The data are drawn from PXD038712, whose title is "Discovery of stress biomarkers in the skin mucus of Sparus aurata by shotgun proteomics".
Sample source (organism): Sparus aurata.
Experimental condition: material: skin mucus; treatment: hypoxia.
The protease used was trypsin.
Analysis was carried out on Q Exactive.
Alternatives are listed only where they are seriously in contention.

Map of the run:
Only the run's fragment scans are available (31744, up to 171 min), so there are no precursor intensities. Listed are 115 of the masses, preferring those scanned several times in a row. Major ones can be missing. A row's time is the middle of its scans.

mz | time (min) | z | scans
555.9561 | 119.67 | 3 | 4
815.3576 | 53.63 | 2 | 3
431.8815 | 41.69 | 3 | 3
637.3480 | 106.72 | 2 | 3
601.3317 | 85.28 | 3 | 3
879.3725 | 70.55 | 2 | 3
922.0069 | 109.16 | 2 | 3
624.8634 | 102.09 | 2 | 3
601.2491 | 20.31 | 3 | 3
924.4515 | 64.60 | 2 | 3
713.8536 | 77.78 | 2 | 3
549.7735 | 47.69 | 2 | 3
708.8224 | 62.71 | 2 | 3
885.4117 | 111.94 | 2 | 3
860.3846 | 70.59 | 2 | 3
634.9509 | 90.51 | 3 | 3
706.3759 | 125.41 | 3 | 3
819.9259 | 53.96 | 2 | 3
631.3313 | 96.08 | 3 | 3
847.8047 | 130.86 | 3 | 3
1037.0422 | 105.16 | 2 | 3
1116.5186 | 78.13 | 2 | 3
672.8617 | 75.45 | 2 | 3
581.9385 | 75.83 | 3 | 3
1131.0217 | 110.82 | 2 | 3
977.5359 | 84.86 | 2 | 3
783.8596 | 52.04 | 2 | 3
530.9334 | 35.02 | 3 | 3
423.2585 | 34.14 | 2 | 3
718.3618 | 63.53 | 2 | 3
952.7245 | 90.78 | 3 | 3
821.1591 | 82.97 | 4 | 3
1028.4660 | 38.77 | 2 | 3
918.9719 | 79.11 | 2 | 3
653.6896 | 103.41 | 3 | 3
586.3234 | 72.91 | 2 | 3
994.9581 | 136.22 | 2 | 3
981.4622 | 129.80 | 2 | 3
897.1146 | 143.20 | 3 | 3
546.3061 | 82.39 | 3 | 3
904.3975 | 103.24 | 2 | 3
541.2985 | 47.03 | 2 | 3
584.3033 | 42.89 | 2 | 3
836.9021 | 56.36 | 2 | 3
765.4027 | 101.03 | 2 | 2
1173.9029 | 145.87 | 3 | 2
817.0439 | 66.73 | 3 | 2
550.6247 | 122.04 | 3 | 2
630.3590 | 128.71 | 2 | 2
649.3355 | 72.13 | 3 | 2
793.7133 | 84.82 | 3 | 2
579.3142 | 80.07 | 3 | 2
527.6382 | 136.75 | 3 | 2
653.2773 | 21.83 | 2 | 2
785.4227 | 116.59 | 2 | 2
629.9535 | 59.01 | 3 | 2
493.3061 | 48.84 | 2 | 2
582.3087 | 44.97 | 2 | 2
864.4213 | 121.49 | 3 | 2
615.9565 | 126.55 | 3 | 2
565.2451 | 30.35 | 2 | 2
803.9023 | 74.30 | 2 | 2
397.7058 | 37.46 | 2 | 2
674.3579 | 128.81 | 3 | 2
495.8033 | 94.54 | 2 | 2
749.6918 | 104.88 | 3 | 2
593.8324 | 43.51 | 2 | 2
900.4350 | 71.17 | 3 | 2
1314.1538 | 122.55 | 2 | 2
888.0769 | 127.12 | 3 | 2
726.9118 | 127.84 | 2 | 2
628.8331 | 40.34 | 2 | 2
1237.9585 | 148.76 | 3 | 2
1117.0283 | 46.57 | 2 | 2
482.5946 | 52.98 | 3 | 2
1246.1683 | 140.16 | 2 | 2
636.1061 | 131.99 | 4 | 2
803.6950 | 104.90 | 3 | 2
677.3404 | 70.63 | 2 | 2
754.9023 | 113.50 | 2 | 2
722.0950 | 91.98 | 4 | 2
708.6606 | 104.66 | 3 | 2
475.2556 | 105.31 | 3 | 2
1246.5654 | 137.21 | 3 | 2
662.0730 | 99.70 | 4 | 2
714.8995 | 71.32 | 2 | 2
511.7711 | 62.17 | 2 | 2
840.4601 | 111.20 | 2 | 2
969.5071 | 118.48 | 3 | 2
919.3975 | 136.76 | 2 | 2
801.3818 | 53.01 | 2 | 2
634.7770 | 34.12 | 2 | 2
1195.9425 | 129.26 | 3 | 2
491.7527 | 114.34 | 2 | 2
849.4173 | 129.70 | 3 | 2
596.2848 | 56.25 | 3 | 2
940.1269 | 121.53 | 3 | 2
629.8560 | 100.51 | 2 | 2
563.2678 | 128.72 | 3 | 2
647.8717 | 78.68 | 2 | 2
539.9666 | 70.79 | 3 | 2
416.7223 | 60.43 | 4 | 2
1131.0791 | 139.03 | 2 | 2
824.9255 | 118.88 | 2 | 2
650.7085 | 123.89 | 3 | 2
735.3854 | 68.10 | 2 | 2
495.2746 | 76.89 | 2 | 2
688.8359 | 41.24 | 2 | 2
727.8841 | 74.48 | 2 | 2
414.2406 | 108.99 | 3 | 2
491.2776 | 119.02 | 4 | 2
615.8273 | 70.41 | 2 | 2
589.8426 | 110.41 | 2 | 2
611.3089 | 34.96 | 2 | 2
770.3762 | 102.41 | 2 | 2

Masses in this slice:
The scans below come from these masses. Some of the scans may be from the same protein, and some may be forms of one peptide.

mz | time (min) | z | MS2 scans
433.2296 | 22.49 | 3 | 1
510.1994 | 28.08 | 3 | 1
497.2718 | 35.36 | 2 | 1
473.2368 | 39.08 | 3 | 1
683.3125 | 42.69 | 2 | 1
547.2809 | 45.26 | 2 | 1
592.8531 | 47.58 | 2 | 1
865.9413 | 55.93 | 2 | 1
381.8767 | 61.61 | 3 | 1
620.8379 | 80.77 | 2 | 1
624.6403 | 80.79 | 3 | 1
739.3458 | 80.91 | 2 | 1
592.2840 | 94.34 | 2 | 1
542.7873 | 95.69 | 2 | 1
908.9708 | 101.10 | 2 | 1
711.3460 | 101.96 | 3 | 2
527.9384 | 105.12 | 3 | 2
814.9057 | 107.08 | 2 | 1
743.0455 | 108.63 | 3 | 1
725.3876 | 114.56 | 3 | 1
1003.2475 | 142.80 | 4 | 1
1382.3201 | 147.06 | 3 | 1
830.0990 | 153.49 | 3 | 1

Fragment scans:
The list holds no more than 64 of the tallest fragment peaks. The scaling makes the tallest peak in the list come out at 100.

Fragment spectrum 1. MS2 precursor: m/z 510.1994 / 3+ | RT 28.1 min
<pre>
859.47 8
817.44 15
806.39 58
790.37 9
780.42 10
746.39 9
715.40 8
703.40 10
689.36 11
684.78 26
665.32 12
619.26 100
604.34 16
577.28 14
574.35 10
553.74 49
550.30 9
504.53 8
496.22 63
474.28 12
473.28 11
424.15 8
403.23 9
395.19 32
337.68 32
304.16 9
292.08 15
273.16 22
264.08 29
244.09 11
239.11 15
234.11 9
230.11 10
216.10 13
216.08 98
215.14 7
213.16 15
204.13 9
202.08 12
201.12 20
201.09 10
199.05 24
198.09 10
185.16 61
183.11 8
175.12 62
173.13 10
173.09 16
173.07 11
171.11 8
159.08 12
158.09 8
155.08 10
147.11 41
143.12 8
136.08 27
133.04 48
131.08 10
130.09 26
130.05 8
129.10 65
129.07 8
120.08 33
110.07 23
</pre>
Interpreted peaks: 175.12 [y1+], 273.16 [y4++], 337.68 [y5++], 395.19 [y6++], 496.22 [y8++], 553.74 [y9++], 619.26 [y10++], 684.78 [y11++], 292.08 [b2+], 158.09 [y1-NH3+], 133.04 [a1+], 264.08 [a2+]
Best hit: C[+57.0215]MMDSDDEVRDR
Posterior probability: 99%
Competing matches: none in contention

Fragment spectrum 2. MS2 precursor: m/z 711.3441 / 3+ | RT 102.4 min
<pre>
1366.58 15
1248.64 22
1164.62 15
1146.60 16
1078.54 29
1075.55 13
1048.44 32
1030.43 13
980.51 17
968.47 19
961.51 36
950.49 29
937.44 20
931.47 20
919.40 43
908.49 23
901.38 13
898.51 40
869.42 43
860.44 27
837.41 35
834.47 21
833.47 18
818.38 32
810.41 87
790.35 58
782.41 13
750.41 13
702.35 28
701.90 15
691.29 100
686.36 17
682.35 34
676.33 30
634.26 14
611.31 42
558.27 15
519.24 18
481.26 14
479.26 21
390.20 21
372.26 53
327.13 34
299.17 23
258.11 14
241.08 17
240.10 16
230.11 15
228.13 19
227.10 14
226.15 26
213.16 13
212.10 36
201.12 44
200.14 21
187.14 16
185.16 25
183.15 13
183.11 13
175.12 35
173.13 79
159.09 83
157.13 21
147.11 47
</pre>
Interpreted peaks: 147.11 [y1+], 390.20 [y3+], 519.24 [y4+], 634.26 [y5+], 691.29 [y6+], 790.35 [y7+], 919.40 [y8+], 1048.44 [y9+], 213.16 [b2+], 898.51 [b9+], 901.38 [y8-H2O+], 1030.43 [y9-H2O+], 185.16 [a2+], 558.27 [int. PNFGAA], 159.09 [W immonium]
Best hit: VLKPNFGAAWEEVGDENEK
Posterior probability: 90%
Competing matches: none in contention

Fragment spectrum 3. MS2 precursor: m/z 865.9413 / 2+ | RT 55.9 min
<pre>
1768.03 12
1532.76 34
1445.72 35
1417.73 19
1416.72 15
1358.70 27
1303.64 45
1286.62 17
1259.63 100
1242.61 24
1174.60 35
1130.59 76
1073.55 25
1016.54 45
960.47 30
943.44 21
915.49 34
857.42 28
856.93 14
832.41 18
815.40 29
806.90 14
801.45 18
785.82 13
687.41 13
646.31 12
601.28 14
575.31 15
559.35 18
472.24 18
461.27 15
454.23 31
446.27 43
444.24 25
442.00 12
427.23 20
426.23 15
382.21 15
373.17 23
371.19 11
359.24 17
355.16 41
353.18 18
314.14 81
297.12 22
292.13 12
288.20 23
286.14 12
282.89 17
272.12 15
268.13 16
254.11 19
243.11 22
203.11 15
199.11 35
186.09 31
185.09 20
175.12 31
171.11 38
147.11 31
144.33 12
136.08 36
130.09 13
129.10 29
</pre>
Interpreted peaks: 147.11 [y1+], 461.27 [y4+], 575.31 [y5+], 832.41 [y7+], 960.47 [y8+], 1073.55 [y9+], 1174.60 [y10+], 1303.64 [y11+], 1416.72 [y12+], 186.09 [b2+], 314.14 [b3+], 427.23 [b4+], 129.10 [y1-H2O+], 130.09 [y1-NH3+], 444.24 [y4-NH3+], 943.44 [y8-NH3+], 1286.62 [y11-NH3+], 297.12 [b3-NH3+], 856.93 [parent-NH3++], 353.18 [int. QIE-H2O], 371.19 [int. QIE], 472.24 [int. QIET], 857.42 [parent-NH3++ isotope], 1417.73 [y12+ isotope]
Best hit: ANQIETLQQENNSLK selected as M+1
Posterior probability: 99%
Competing matches: none in contention

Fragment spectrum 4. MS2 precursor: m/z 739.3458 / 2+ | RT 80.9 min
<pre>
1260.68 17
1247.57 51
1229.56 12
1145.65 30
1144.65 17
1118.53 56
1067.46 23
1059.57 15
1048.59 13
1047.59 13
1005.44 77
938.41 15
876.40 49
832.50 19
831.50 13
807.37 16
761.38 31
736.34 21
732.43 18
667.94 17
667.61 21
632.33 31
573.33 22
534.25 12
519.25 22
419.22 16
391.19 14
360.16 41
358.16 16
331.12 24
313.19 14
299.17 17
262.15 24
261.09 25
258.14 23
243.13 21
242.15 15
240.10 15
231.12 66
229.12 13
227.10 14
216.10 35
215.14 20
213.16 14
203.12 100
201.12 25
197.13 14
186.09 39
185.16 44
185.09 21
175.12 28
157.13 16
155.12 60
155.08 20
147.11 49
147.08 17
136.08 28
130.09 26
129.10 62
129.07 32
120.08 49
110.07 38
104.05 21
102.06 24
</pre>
Interpreted peaks: 175.12 [y1+], 262.15 [y2+], 391.19 [y3+], 519.25 [y4+], 632.33 [y5+], 761.38 [y6+], 876.40 [y7+], 1005.44 [y8+], 1118.53 [y9+], 1247.57 [y10+], 231.12 [b2+], 360.16 [b3+], 1229.56 [y10-H2O+], 203.12 [a2+], 358.16 [int. LED], 102.06 [E immonium], 104.05 [M immonium]
Best hit: VMELEDELQESR
Posterior probability: 99%
Competing matches: none in contention

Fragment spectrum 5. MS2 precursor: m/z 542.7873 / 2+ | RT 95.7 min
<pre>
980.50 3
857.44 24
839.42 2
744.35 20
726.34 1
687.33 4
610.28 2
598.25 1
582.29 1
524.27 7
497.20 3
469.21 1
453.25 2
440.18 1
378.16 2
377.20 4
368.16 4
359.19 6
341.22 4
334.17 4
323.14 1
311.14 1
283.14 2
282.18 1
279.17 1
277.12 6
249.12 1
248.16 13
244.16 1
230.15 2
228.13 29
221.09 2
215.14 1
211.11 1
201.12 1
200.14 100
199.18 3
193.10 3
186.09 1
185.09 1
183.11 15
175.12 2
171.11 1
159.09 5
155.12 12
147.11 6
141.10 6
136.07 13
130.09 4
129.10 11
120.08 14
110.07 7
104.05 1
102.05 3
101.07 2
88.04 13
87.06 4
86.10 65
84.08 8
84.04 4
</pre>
Interpreted peaks: 147.11 [y1+], 248.16 [y2+], 377.20 [y3+], 524.27 [y4+], 687.33 [y5+], 744.35 [y6+], 857.44 [y7+], 228.13 [b2+], 341.22 [b3+], 129.10 [y1-H2O+], 130.09 [y1-NH3+], 230.15 [y2-H2O+], 359.19 [y3-H2O+], 726.34 [y6-H2O+], 839.42 [y7-H2O+], 211.11 [b2-NH3+], 87.06 [a1+], 200.14 [a2+], 171.11 [int. IG], 193.10 [int. GY-CO], 221.09 [int. GY], 249.12 [int. FE-CO], 277.12 [int. FE], 283.14 [int. YF-CO], 311.14 [int. YF], 334.17 [int. IGY], 368.16 [int. GYF], 378.16 [int. FET], 440.18 [int. YFE], 497.20 [int. GYFE], 84.04 [E-H2O immonium], 84.08 [K-NH3 immonium], 86.10 [L/I immonium], 102.05 [E immonium], 120.08 [F immonium], 136.07 [Y immonium]
Best hit: NIIGYFETK
Posterior probability: 99%
Competing matches: none in contention

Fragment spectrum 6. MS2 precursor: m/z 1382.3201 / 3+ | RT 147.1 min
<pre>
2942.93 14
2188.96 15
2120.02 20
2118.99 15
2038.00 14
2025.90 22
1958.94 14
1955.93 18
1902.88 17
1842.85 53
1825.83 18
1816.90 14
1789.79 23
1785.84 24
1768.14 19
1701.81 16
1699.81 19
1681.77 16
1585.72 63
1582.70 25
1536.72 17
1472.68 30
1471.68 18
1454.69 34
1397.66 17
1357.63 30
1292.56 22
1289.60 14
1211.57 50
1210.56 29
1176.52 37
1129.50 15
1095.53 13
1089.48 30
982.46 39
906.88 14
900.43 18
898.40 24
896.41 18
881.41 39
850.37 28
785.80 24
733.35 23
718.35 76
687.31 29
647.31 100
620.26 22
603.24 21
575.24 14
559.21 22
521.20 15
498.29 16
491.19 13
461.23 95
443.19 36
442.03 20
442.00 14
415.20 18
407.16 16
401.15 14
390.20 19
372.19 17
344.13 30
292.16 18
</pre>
Interpreted peaks: 390.20 [y3+], 461.23 [y4+], 647.31 [y5+], 718.35 [y6+], 881.41 [y7+], 982.46 [y8+], 1210.56 [y10+], 1357.63 [y11+], 1471.68 [y12+], 1585.72 [y13+], 1785.84 [y15+], 1842.85 [y16+], 1955.93 [y17+], 2118.99 [y18+], 407.16 [b4+], 521.20 [b5+], 620.26 [b6+], 733.35 [b7+], 896.41 [b8+], 1582.70 [b15+], 372.19 [y3-H2O+], 1681.77 [y14-NH3+], 1825.83 [y16-NH3+], 603.24 [b6-NH3+], 292.16 [int. YK], 344.13 [int. PDM], 401.15 [int. PMGD], 443.19 [int. PDMV], 491.19 [int. NNFD], 559.21 [int. PMGDSA], 1211.57 [y10+ isotope], 1472.68 [y12+ isotope]
Best hit: FSGDNVIYKPMGDSAPDMVYLGSLNNFDLTYAWAQDK selected as M+2
Posterior probability: 99%
Competing matches: none in contention

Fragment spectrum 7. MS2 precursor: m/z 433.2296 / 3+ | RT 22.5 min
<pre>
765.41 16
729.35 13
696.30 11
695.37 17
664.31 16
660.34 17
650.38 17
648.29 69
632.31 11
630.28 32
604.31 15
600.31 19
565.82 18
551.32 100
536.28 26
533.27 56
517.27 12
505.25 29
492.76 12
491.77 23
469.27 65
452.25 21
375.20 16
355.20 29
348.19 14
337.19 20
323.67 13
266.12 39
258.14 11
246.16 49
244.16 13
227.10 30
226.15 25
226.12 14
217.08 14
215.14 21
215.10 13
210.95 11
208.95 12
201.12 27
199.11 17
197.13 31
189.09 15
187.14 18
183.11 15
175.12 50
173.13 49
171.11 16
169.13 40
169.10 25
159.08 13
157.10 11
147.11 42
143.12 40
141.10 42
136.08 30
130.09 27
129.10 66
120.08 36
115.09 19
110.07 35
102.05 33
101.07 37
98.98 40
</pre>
Interpreted peaks: 175.12 [y1+], 246.16 [y2+], 375.20 [y3+], 533.27 [y5+], 648.29 [y6+], 226.15 [b2+], 355.20 [b3+], 452.25 [b4+], 551.32 [b5+], 650.38 [b6+], 765.41 [b7+], 630.28 [y6-H2O+], 729.35 [y7-H2O+], 337.19 [b3-H2O+], 169.10 [b3-H2O++], 102.05 [E immonium]
Best hit: KPEPVVDTGEAR
Posterior probability: 99%
Competing matches: none in contention

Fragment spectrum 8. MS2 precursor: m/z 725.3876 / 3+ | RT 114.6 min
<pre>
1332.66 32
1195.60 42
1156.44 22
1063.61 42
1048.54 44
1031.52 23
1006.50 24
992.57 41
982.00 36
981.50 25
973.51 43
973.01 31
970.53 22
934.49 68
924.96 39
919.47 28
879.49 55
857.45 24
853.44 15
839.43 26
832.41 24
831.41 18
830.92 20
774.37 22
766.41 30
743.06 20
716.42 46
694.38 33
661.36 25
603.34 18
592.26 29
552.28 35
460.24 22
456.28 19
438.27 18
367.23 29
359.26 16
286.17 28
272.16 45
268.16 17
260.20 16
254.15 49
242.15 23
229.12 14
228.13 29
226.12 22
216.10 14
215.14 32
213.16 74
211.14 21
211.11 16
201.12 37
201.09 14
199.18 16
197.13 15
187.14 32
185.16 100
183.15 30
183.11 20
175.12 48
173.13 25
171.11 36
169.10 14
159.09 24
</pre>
Interpreted peaks: 175.12 [y1+], 603.34 [y5+], 766.41 [y6+], 934.49 [y8+], 1048.54 [y9+], 1195.60 [y10+], 1332.66 [y11+], 924.96 [y16++], 981.50 [y17++], 213.16 [b2+], 1031.52 [y9-NH3+], 185.16 [a2+], 982.00 [y17++ isotope]
Best hit: VLISVTTQHFNPAYVESIR
Posterior probability: 90%
Competing matches: none in contention

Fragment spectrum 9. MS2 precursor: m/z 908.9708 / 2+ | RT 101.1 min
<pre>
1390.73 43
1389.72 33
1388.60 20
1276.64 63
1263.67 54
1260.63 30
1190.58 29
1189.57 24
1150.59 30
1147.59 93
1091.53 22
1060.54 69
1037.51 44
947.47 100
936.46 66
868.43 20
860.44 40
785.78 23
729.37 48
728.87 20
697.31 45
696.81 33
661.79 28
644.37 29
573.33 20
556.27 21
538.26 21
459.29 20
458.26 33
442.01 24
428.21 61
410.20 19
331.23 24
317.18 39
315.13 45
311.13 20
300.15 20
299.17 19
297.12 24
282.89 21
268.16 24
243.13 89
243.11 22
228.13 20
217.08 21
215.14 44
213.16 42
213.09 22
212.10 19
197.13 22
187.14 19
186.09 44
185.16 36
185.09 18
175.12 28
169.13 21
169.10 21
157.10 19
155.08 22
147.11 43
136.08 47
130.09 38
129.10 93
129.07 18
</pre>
Interpreted peaks: 147.11 [y1+], 331.23 [y3+], 459.29 [y4+], 573.33 [y5+], 644.37 [y6+], 860.44 [y8+], 947.47 [y9+], 1147.59 [y11+], 1276.64 [y12+], 1389.72 [y13+], 243.13 [b2+], 300.15 [b3+], 428.21 [b4+], 129.10 [y1-H2O+], 130.09 [y1-NH3+], 410.20 [b4-H2O+], 215.14 [a2+], 297.12 [int. EGQ-H2O], 299.17 [int. GQL], 315.13 [int. EGQ], 1390.73 [y13+ isotope]
Best hit: LEGQLESLSSEANQALK
Posterior probability: 99%
Competing matches: none in contention

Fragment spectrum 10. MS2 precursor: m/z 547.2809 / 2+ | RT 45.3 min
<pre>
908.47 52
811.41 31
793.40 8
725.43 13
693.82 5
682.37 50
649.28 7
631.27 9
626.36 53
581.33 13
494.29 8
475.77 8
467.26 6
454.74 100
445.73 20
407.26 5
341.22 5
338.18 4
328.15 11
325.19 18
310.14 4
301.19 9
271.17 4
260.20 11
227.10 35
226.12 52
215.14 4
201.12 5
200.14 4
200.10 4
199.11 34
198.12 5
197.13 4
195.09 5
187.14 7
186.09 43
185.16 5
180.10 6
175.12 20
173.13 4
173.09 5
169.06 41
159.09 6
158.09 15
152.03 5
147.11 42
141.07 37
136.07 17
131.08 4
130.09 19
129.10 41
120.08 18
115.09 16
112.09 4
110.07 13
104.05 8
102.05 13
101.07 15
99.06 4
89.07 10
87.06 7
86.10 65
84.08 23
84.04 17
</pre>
Interpreted peaks: 147.11 [y1+], 260.20 [y2+], 407.26 [y3+], 494.29 [y4+], 581.33 [y5+], 682.37 [y6+], 811.41 [y7+], 908.47 [y8+], 454.74 [y8++], 186.09 [b2+], 129.10 [y1-H2O+], 130.09 [y1-NH3+], 793.40 [y7-H2O+], 445.73 [y8-H2O++], 169.06 [b2-NH3+], 158.09 [a2+], 199.11 [int. PE-CO], 227.10 [int. PE], 310.14 [int. PET-H2O], 328.15 [int. PET], 649.28 [int. PETSSF], 84.04 [E-H2O immonium], 84.08 [K-NH3 immonium], 86.10 [L/I immonium], 87.06 [N immonium], 102.05 [E immonium], 120.08 [F immonium]
Best hit: ANPETSSFLK
Posterior probability: 99%
Competing matches: none in contention

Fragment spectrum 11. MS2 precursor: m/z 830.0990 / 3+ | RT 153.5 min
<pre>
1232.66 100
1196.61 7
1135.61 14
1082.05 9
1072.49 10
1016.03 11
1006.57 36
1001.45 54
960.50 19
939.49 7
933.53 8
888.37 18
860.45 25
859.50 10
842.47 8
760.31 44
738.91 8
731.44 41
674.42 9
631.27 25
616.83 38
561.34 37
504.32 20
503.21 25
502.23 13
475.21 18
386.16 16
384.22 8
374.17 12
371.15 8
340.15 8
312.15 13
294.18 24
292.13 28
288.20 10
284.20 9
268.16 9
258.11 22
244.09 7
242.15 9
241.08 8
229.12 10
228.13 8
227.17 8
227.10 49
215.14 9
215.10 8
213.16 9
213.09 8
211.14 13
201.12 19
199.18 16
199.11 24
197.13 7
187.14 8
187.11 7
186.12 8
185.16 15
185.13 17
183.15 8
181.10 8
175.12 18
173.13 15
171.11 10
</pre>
Interpreted peaks: 294.18 [y2+], 504.32 [y4+], 561.34 [y5+], 674.42 [y6+], 731.44 [y7+], 859.50 [y8+], 1006.57 [y9+], 1135.61 [y10+], 1232.66 [y11+], 616.83 [y11++], 340.15 [b3+], 503.21 [b4+], 631.27 [b5+], 760.31 [b6+], 888.37 [b7+], 1001.45 [b8+], 1072.49 [b9+], 842.47 [y8-NH3+], 312.15 [a3+], 475.21 [a4+], 171.11 [int. GL], 183.15 [int. IP-CO], 185.13 [int. LA], 199.11 [int. PE-CO], 201.12 [int. DI-CO], 211.14 [int. IP], 227.10 [int. PE], 228.13 [int. GLG], 229.12 [int. DI], 242.15 [int. QL], 258.11 [int. QE], 268.16 [int. LGP], 292.13 [int. YQ], 374.17 [int. PEF], 384.22 [int. QLAA], 386.16 [int. QEQ], 502.23 [int. PEFQ]
Best hit: [-17.0265]-QDIYQEQLAAIPEFQGLGPLFK
Posterior probability: 99%
Competing matches: none in contention

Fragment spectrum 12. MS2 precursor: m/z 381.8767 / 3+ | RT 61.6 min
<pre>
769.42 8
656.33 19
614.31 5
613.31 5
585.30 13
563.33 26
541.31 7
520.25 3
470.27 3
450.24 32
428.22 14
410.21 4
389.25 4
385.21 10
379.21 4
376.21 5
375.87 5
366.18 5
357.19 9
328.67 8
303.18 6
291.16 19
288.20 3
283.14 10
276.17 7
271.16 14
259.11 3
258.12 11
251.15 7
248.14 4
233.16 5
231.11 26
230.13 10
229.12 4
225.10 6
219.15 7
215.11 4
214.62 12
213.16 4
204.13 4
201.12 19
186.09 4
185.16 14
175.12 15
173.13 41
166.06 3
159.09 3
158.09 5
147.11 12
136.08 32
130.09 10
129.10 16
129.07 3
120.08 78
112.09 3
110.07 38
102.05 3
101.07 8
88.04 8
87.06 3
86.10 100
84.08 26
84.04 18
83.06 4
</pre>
Interpreted peaks: 147.11 [y1+], 204.13 [y2+], 291.16 [y3+], 428.22 [y4+], 214.62 [y4++], 541.31 [y5+], 271.16 [y5++], 656.33 [y6+], 328.67 [y6++], 769.42 [y7+], 385.21 [y7++], 129.10 [y1-H2O+], 130.09 [y1-NH3+], 410.21 [y4-H2O+], 258.12 [b2-H2O+], 259.11 [b2-NH3+], 357.19 [b3-H2O+], 470.27 [b4-H2O+], 585.30 [b5-H2O+], 101.07 [a1+], 248.14 [a2+], 375.87 [parent-H2O+++], 185.16 [int. VL-CO], 201.12 [int. LD-CO], 213.16 [int. VL], 225.10 [int. HS], 229.12 [int. LD], 251.15 [int. LH], 366.18 [int. DLH], 84.04 [Q-NH3 immonium], 84.08 [K-NH3 immonium], 86.10 [L/I immonium], 88.04 [D immonium], 110.07 [H immonium], 120.08 [F immonium], 376.21 [parent-H2O+++ isotope]
Best hit: QFVLDLHSGK
Posterior probability: 99%
Competing matches: none in contention

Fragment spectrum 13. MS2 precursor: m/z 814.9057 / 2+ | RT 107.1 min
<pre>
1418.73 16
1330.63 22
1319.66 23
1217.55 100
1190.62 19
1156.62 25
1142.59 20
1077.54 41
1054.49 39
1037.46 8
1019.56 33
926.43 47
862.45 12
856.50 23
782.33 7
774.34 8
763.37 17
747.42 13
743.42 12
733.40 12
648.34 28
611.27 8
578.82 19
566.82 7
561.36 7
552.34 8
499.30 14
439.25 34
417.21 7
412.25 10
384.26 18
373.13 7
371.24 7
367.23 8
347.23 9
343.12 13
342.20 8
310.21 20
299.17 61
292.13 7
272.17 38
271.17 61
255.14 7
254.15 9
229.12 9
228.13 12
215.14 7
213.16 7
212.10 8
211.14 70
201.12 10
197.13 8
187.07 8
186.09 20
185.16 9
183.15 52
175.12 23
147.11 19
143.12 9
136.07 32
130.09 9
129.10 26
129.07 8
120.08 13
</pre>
Interpreted peaks: 175.12 [y1+], 272.17 [y2+], 371.24 [y3+], 648.34 [y5+], 763.37 [y6+], 926.43 [y7+], 1054.49 [y8+], 1217.55 [y9+], 1330.63 [y10+], 129.07 [b2+], 186.09 [b3+], 299.17 [b4+], 412.25 [b5+], 255.14 [y2-NH3+], 1037.46 [y8-NH3+], 271.17 [a4+], 384.26 [a5+], 228.13 [int. GGL], 136.07 [Y immonium]
Best hit: AGGLIYQYDNYVPR
Posterior probability: 99%
Competing matches: none in contention
Probable second peptide in the scan: DASSIHYLMLPQVR/2 at m/z 815.42, with 187.07 [b2+], 499.30 [y4+], 611.27 [b6+], 743.42 [y6+], 774.34 [b7+], 856.50 [y7+], 1019.56 [y8+], 1156.62 [y9+]

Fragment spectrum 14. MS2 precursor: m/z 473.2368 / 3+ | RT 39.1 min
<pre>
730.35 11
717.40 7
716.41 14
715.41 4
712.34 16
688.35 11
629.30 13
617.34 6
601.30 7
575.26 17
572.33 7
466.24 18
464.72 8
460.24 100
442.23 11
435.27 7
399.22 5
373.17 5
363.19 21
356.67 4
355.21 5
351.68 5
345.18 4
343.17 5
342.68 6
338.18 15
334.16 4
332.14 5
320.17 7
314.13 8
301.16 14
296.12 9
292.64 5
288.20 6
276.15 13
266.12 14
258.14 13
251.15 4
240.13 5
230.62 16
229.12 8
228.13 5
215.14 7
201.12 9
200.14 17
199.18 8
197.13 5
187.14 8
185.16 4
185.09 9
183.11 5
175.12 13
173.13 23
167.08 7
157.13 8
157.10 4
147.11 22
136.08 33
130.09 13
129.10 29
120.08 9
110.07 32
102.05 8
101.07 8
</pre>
Interpreted peaks: 147.11 [y1+], 276.15 [y2+], 363.19 [y3+], 460.24 [y4+], 230.62 [y4++], 575.26 [y5+], 688.35 [y6+], 201.12 [b2+], 338.18 [b3+], 466.24 [b4+], 629.30 [b5+], 730.35 [b6+], 129.10 [y1-H2O+], 130.09 [y1-NH3+], 258.14 [y2-H2O+], 345.18 [y3-H2O+], 442.23 [y4-H2O+], 183.11 [b2-H2O+], 320.17 [b3-H2O+], 712.34 [b6-H2O+], 356.67 [b6-H2O++], 173.13 [a2+], 601.30 [a5+], 157.10 [int. PS-CO], 167.08 [int. PS-H2O], 185.09 [int. PS], 187.14 [int. TL-CO], 197.13 [int. TL-H2O], 215.14 [int. TL], 229.12 [int. LD], 251.15 [int. LH], 266.12 [int. HQ], 296.12 [int. PSE-H2O], 314.13 [int. PSE], 101.07 [Q immonium], 102.05 [E immonium], 110.07 [H immonium], 136.08 [Y immonium]
Best hit: SLHQYTLDPSEK
Posterior probability: 99%
Competing matches: none in contention

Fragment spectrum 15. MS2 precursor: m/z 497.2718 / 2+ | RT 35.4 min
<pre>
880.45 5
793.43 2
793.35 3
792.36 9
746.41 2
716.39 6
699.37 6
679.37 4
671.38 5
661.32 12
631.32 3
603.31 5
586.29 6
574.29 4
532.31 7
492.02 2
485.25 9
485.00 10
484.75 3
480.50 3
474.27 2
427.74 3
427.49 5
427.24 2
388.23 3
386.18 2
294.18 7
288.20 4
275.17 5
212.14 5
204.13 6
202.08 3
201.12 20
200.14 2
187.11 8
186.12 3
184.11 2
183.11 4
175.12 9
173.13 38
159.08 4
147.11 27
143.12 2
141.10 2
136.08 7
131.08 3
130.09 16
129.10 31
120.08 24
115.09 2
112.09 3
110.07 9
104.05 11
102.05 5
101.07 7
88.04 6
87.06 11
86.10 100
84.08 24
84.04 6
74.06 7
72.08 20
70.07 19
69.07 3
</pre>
Interpreted peaks: 147.11 [y1+], 204.13 [y2+], 275.17 [y3+], 532.31 [y6+], 679.37 [y7+], 880.45 [y9+], 201.12 [b2+], 129.10 [y1-H2O+], 130.09 [y1-NH3+], 186.12 [y2-H2O+], 187.11 [y2-NH3+], 183.11 [b2-H2O+], 173.13 [a2+], 131.08 [int. GT-CO], 159.08 [int. GT], 202.08 [int. SN], 72.08 [V immonium], 74.06 [T immonium], 84.08 [K-NH3 immonium], 86.10 [L/I immonium], 87.06 [N immonium], 120.08 [F immonium]
Best hit: ISNFGTVAGK
Posterior probability: 99%
Competing matches: none in contention

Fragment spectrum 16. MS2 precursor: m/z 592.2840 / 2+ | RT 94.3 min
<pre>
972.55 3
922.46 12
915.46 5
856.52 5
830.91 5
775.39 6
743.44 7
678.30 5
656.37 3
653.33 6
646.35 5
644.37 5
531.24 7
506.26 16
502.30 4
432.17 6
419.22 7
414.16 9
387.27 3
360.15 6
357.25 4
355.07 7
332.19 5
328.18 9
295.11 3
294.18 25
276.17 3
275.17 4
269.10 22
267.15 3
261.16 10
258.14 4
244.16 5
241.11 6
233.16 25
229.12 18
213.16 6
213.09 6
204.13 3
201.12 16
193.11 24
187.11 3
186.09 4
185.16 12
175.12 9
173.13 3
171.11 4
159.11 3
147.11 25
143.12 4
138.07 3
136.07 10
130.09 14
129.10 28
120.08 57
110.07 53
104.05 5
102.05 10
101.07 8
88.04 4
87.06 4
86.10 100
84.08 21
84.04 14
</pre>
Interpreted peaks: 147.11 [y1+], 294.18 [y2+], 506.26 [y4+], 653.33 [y5+], 915.46 [y7+], 269.10 [b2+], 432.17 [b3+], 531.24 [b4+], 678.30 [b5+], 129.10 [y1-H2O+], 130.09 [y1-NH3+], 276.17 [y2-H2O+], 414.16 [b3-H2O+], 241.11 [a2+], 360.15 [int. FPD], 84.08 [K-NH3 immonium], 88.04 [D immonium], 104.05 [M immonium], 110.07 [H immonium], 120.08 [F immonium], 136.07 [Y immonium]
Best hit: HMYVFPDFK
Posterior probability: 99%
Competing matches: none in contention

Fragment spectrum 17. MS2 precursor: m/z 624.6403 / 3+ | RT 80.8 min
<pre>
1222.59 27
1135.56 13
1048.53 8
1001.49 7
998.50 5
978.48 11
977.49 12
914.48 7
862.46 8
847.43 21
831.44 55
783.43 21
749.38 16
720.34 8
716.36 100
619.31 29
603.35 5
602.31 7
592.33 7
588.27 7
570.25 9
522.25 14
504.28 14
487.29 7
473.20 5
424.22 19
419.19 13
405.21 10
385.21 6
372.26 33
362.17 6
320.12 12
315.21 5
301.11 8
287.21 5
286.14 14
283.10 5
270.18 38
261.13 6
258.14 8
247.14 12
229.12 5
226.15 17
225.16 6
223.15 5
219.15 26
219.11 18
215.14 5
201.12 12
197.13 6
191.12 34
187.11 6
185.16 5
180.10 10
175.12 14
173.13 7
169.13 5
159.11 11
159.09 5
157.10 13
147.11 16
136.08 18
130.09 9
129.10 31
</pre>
Interpreted peaks: 147.11 [y1+], 372.26 [y3+], 487.29 [y4+], 602.31 [y5+], 749.38 [y6+], 862.46 [y7+], 977.49 [y8+], 1048.53 [y9+], 1135.56 [y10+], 1222.59 [y11+], 219.11 [b2+], 129.10 [y1-H2O+], 130.09 [y1-NH3+], 191.12 [a2+]
Best hit: FAGSSSISSADLFDDPKK
Posterior probability: 99%
Competing matches: none in contention

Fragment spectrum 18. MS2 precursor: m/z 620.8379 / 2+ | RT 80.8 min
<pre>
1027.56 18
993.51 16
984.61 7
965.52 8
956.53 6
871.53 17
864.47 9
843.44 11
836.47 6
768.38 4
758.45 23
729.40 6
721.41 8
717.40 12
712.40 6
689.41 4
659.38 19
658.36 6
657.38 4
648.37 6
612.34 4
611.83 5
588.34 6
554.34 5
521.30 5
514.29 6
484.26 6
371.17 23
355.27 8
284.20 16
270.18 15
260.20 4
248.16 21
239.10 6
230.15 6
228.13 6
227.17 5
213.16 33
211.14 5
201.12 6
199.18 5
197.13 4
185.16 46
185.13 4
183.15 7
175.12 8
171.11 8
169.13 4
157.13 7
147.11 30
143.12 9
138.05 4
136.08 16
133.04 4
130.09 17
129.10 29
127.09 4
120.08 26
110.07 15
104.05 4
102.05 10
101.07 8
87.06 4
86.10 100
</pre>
Interpreted peaks: 147.11 [y1+], 248.16 [y2+], 554.34 [b5+], 717.40 [b6+], 864.47 [b7+], 993.51 [b8+], 129.10 [y1-H2O+], 130.09 [y1-NH3+], 230.15 [y2-H2O+], 689.41 [a6+], 836.47 [a7+], 965.52 [a8+], 611.83 [parent-H2O++], 86.10 [L/I immonium], 87.06 [N immonium], 102.05 [E immonium], 120.08 [F immonium], 136.08 [Y immonium]
Best hit: RNIIGYFETK
Posterior probability: 99%
Competing matches: none in contention
Probable second peptide in the scan: IVALNAHNFLK/2 at m/z 620.36, with 213.16 [b2+], 260.20 [y2+], 284.20 [b3+], 521.30 [y4+], 658.36 [y5+], 729.40 [y6+], 843.44 [y7+], 956.53 [y8+], 1027.56 [y9+]

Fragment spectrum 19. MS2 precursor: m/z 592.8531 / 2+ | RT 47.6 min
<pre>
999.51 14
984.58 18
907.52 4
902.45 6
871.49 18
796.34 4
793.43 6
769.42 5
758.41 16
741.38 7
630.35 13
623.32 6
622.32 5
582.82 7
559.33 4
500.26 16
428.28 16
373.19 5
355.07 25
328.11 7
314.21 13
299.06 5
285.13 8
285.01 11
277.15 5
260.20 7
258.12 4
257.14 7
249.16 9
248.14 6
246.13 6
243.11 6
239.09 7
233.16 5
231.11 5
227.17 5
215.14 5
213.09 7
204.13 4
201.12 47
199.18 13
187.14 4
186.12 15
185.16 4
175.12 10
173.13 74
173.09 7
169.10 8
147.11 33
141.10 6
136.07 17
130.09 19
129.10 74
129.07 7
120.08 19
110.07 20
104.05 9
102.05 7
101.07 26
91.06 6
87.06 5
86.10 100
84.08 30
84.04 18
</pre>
Interpreted peaks: 147.11 [y1+], 260.20 [y2+], 630.35 [y5+], 758.41 [y6+], 871.49 [y7+], 984.58 [y8+], 201.12 [b2+], 314.21 [b3+], 129.10 [y1-H2O+], 130.09 [y1-NH3+], 741.38 [y6-NH3+], 173.13 [a2+], 199.18 [int. LL-CO], 227.17 [int. LL], 243.11 [int. QN], 84.04 [Q-NH3 immonium], 84.08 [K-NH3 immonium], 86.10 [L/I immonium], 87.06 [N immonium], 101.07 [Q immonium]
Best hit: TVLLQNQQLK
Posterior probability: 99%
Competing matches: none in contention

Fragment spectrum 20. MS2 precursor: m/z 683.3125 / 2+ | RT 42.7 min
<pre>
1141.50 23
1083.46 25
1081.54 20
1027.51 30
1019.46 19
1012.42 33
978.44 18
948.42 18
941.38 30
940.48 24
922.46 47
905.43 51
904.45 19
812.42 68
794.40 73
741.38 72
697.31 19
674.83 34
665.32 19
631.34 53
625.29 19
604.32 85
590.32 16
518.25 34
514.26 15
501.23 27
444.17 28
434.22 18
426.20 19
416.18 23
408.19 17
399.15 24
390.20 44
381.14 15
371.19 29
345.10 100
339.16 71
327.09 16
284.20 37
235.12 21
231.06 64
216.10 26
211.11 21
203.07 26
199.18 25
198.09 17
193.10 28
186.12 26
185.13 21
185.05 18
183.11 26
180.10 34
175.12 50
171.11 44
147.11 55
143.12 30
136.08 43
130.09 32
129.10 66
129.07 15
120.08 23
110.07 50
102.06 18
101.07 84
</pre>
Interpreted peaks: 147.11 [y1+], 390.20 [y3+], 518.25 [y4+], 631.34 [y5+], 794.40 [y6+], 922.46 [y7+], 231.06 [b2+], 345.10 [b3+], 444.17 [b4+], 129.10 [y1-H2O+], 130.09 [y1-NH3+], 501.23 [y4-NH3+], 904.45 [y7-H2O+], 905.43 [y7-NH3+], 327.09 [b3-H2O+], 203.07 [a2+], 416.18 [a4+], 101.07 [Q immonium], 102.06 [E immonium], 136.08 [Y immonium]
Best hit: DDNVQYLQNEK
Posterior probability: 90%
Competing matches: none in contention

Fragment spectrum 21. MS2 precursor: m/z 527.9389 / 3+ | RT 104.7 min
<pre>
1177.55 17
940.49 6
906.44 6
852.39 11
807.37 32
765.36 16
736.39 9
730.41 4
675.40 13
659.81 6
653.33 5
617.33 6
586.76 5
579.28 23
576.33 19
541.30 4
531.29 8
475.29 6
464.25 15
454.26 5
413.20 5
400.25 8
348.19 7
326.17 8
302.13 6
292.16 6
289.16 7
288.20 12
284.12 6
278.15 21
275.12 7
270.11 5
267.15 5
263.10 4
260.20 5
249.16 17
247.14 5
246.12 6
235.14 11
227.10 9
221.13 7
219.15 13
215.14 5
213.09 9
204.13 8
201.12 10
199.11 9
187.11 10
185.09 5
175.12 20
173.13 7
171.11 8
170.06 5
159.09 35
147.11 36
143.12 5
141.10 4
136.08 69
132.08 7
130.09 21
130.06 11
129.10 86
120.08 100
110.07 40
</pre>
Interpreted peaks: 147.11 [y1+], 278.15 [y2+], 464.25 [y4+], 579.28 [y5+], 765.36 [y6+], 852.39 [y7+], 1177.55 [y10+], 653.33 [y11++], 617.33 [b5+], 730.41 [b6+], 129.10 [y1-H2O+], 130.09 [y1-NH3+], 249.16 [a2+], 284.12 [int. DSV-H2O], 302.13 [int. DSV], 326.17 [int. PDL], 413.20 [int. PDLS], 454.26 [int. KPDL], 136.08 [Y immonium], 159.09 [W immonium]
Best hit: LYKPDLSWDSVMK
Posterior probability: 99%
Competing matches: none in contention

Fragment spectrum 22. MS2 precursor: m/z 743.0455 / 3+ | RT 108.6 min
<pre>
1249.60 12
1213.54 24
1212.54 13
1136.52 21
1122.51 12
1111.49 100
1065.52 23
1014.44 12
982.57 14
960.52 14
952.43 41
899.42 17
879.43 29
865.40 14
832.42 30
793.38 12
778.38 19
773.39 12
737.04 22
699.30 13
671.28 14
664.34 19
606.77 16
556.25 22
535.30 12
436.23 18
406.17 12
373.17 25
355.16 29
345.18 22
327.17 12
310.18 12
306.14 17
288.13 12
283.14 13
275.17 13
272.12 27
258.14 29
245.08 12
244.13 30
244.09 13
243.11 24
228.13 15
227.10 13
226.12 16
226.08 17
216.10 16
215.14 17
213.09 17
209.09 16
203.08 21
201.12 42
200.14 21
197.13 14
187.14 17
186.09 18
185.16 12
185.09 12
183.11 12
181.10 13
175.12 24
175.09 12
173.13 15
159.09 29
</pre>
Interpreted peaks: 275.17 [y2+], 832.42 [y6+], 960.52 [y7+], 773.39 [y12++], 226.12 [b2+], 258.14 [y2-NH3+], 209.09 [b2-NH3+], 664.34 [b6-H2O+], 793.38 [b7-H2O+], 1136.52 [b10-H2O+], 1249.60 [b11-H2O+], 737.04 [parent-H2O+++], 159.09 [W immonium]
Best hit: QPLTNQEVEDLKWELEQK
Posterior probability: 90%
Competing matches: none in contention

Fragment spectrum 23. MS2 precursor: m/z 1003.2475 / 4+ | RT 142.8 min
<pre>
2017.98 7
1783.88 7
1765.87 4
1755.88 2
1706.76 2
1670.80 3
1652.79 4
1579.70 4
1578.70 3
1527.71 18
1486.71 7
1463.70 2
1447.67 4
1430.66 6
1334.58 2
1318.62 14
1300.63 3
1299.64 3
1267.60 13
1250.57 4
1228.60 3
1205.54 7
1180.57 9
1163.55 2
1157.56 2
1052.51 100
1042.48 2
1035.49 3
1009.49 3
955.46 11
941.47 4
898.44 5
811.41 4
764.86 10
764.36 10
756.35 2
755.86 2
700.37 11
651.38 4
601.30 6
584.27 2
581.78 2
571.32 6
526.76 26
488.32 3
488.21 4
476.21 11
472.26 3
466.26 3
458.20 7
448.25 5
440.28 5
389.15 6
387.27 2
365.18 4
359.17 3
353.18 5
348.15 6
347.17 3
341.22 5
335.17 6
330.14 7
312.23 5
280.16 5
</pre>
Interpreted peaks: 387.27 [y3+], 488.32 [y4+], 651.38 [y5+], 811.41 [y6+], 898.44 [y7+], 955.46 [y8+], 1052.51 [y9+], 526.76 [y9++], 1180.57 [y10+], 1267.60 [y11+], 1430.66 [y12+], 1527.71 [y13+], 764.36 [y13++], 312.23 [b3+], 440.28 [b4+], 571.32 [b5+], 700.37 [b6+], 2017.98 [b17+], 1009.49 [b17++], 1035.49 [y9-NH3+], 1163.55 [y10-NH3+], 581.78 [y10-H2O++], 1250.57 [y11-NH3+], 330.14 [int. PYS-H2O], 341.22 [int. LVQ], 348.15 [int. PYS], 353.18 [int. PAPS], 359.17 [int. VQM], 389.15 [int. QME], 466.26 [int. PAPSL], 472.26 [int. LVQM], 476.21 [int. PYSQ], 488.21 [int. VQME], 764.86 [y13++ isotope]
Best hit: VLVQMEPSESYEVIHYIPAPSLPYSQPGSC[+57.0215]YTLVR
Posterior probability: 90%
Competing matches: none in contention

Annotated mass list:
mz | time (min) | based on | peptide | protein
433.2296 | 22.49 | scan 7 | KPEPVVDTGEAR | ARFGAP3
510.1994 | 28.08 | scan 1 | C[+57.0215]MMDSDDEVRDR | COPG2
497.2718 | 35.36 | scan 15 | ISNFGTVAGK | Si:dkey-85k7.12 (A0A671UPQ6)
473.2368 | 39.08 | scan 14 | SLHQYTLDPSEK | COPG2
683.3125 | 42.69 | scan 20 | DDNVQYLQNEK | GOLGA3
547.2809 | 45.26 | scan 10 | ANPETSSFLK | ARFGAP3
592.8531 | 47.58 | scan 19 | TVLLQNQQLK | GOLGA3
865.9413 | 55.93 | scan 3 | ANQIETLQQENNSLK selected as M+1 | GOLGA3
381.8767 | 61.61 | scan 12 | QFVLDLHSGK | ERP44
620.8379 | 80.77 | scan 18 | RNIIGYFETK | ERP44
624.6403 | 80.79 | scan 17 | FAGSSSISSADLFDDPKK | ARFGAP3
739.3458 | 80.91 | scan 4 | VMELEDELQESR | GOLGA3
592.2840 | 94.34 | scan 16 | HMYVFPDFK | ERP44
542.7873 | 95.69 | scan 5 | NIIGYFETK | ERP44
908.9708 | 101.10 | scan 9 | LEGQLESLSSEANQALK | GOLGA3
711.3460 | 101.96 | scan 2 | VLKPNFGAAWEEVGDENEK | COPG2
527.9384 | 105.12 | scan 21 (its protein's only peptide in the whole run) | LYKPDLSWDSVMK | ifi30 (rests on one peptide)
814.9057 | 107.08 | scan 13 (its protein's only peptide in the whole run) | AGGLIYQYDNYVPR | TRAPPC4 (rests on one peptide)
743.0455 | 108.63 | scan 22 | QPLTNQEVEDLKWELEQK | GOLGA3
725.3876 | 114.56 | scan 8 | VLISVTTQHFNPAYVESIR | TRAPPC12
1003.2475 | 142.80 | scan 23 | VLVQMEPSESYEVIHYIPAPSLPYSQPGSC[+57.0215]YTLVR | COPG2
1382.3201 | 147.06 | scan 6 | FSGDNVIYKPMGDSAPDMVYLGSLNNFDLTYAWAQDK selected as M+2 | ERP44
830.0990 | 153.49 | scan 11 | [-17.0265]-QDIYQEQLAAIPEFQGLGPLFK | COPG2

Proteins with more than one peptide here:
- Scans 1, 2, 11, 14 and 23: 5 peptides of Coatomer subunit gamma (COPG2, A0A671Z1E9). These scans cover residues 516-527, 561-572, 610-631, 676-710 and 766-784 of its 873 residues.
- Scans 3, 4, 9, 19, 20 and 22: 6 peptides of Golgin A3 (GOLGA3, A0A671TGZ9). These scans cover residues 455-471, 803-813, 859-873, 1121-1132, 1317-1334 and 1400-1409 of its 1538 residues.
- Scans 5, 6, 12, 16 and 18: 5 peptides of Endoplasmic reticulum protein 44 (ERP44, A0A671UG09). These scans cover residues 162-171, 205-241, 329-337 and 347-356 of its 410 residues.
- Scans 7, 10 and 17: 3 peptides of ADP-ribosylation factor GTPase-activating protein 3 (ARFGAP3, A0A671VU95). These scans cover residues 207-216, 419-430 and 462-479 of its 528 residues.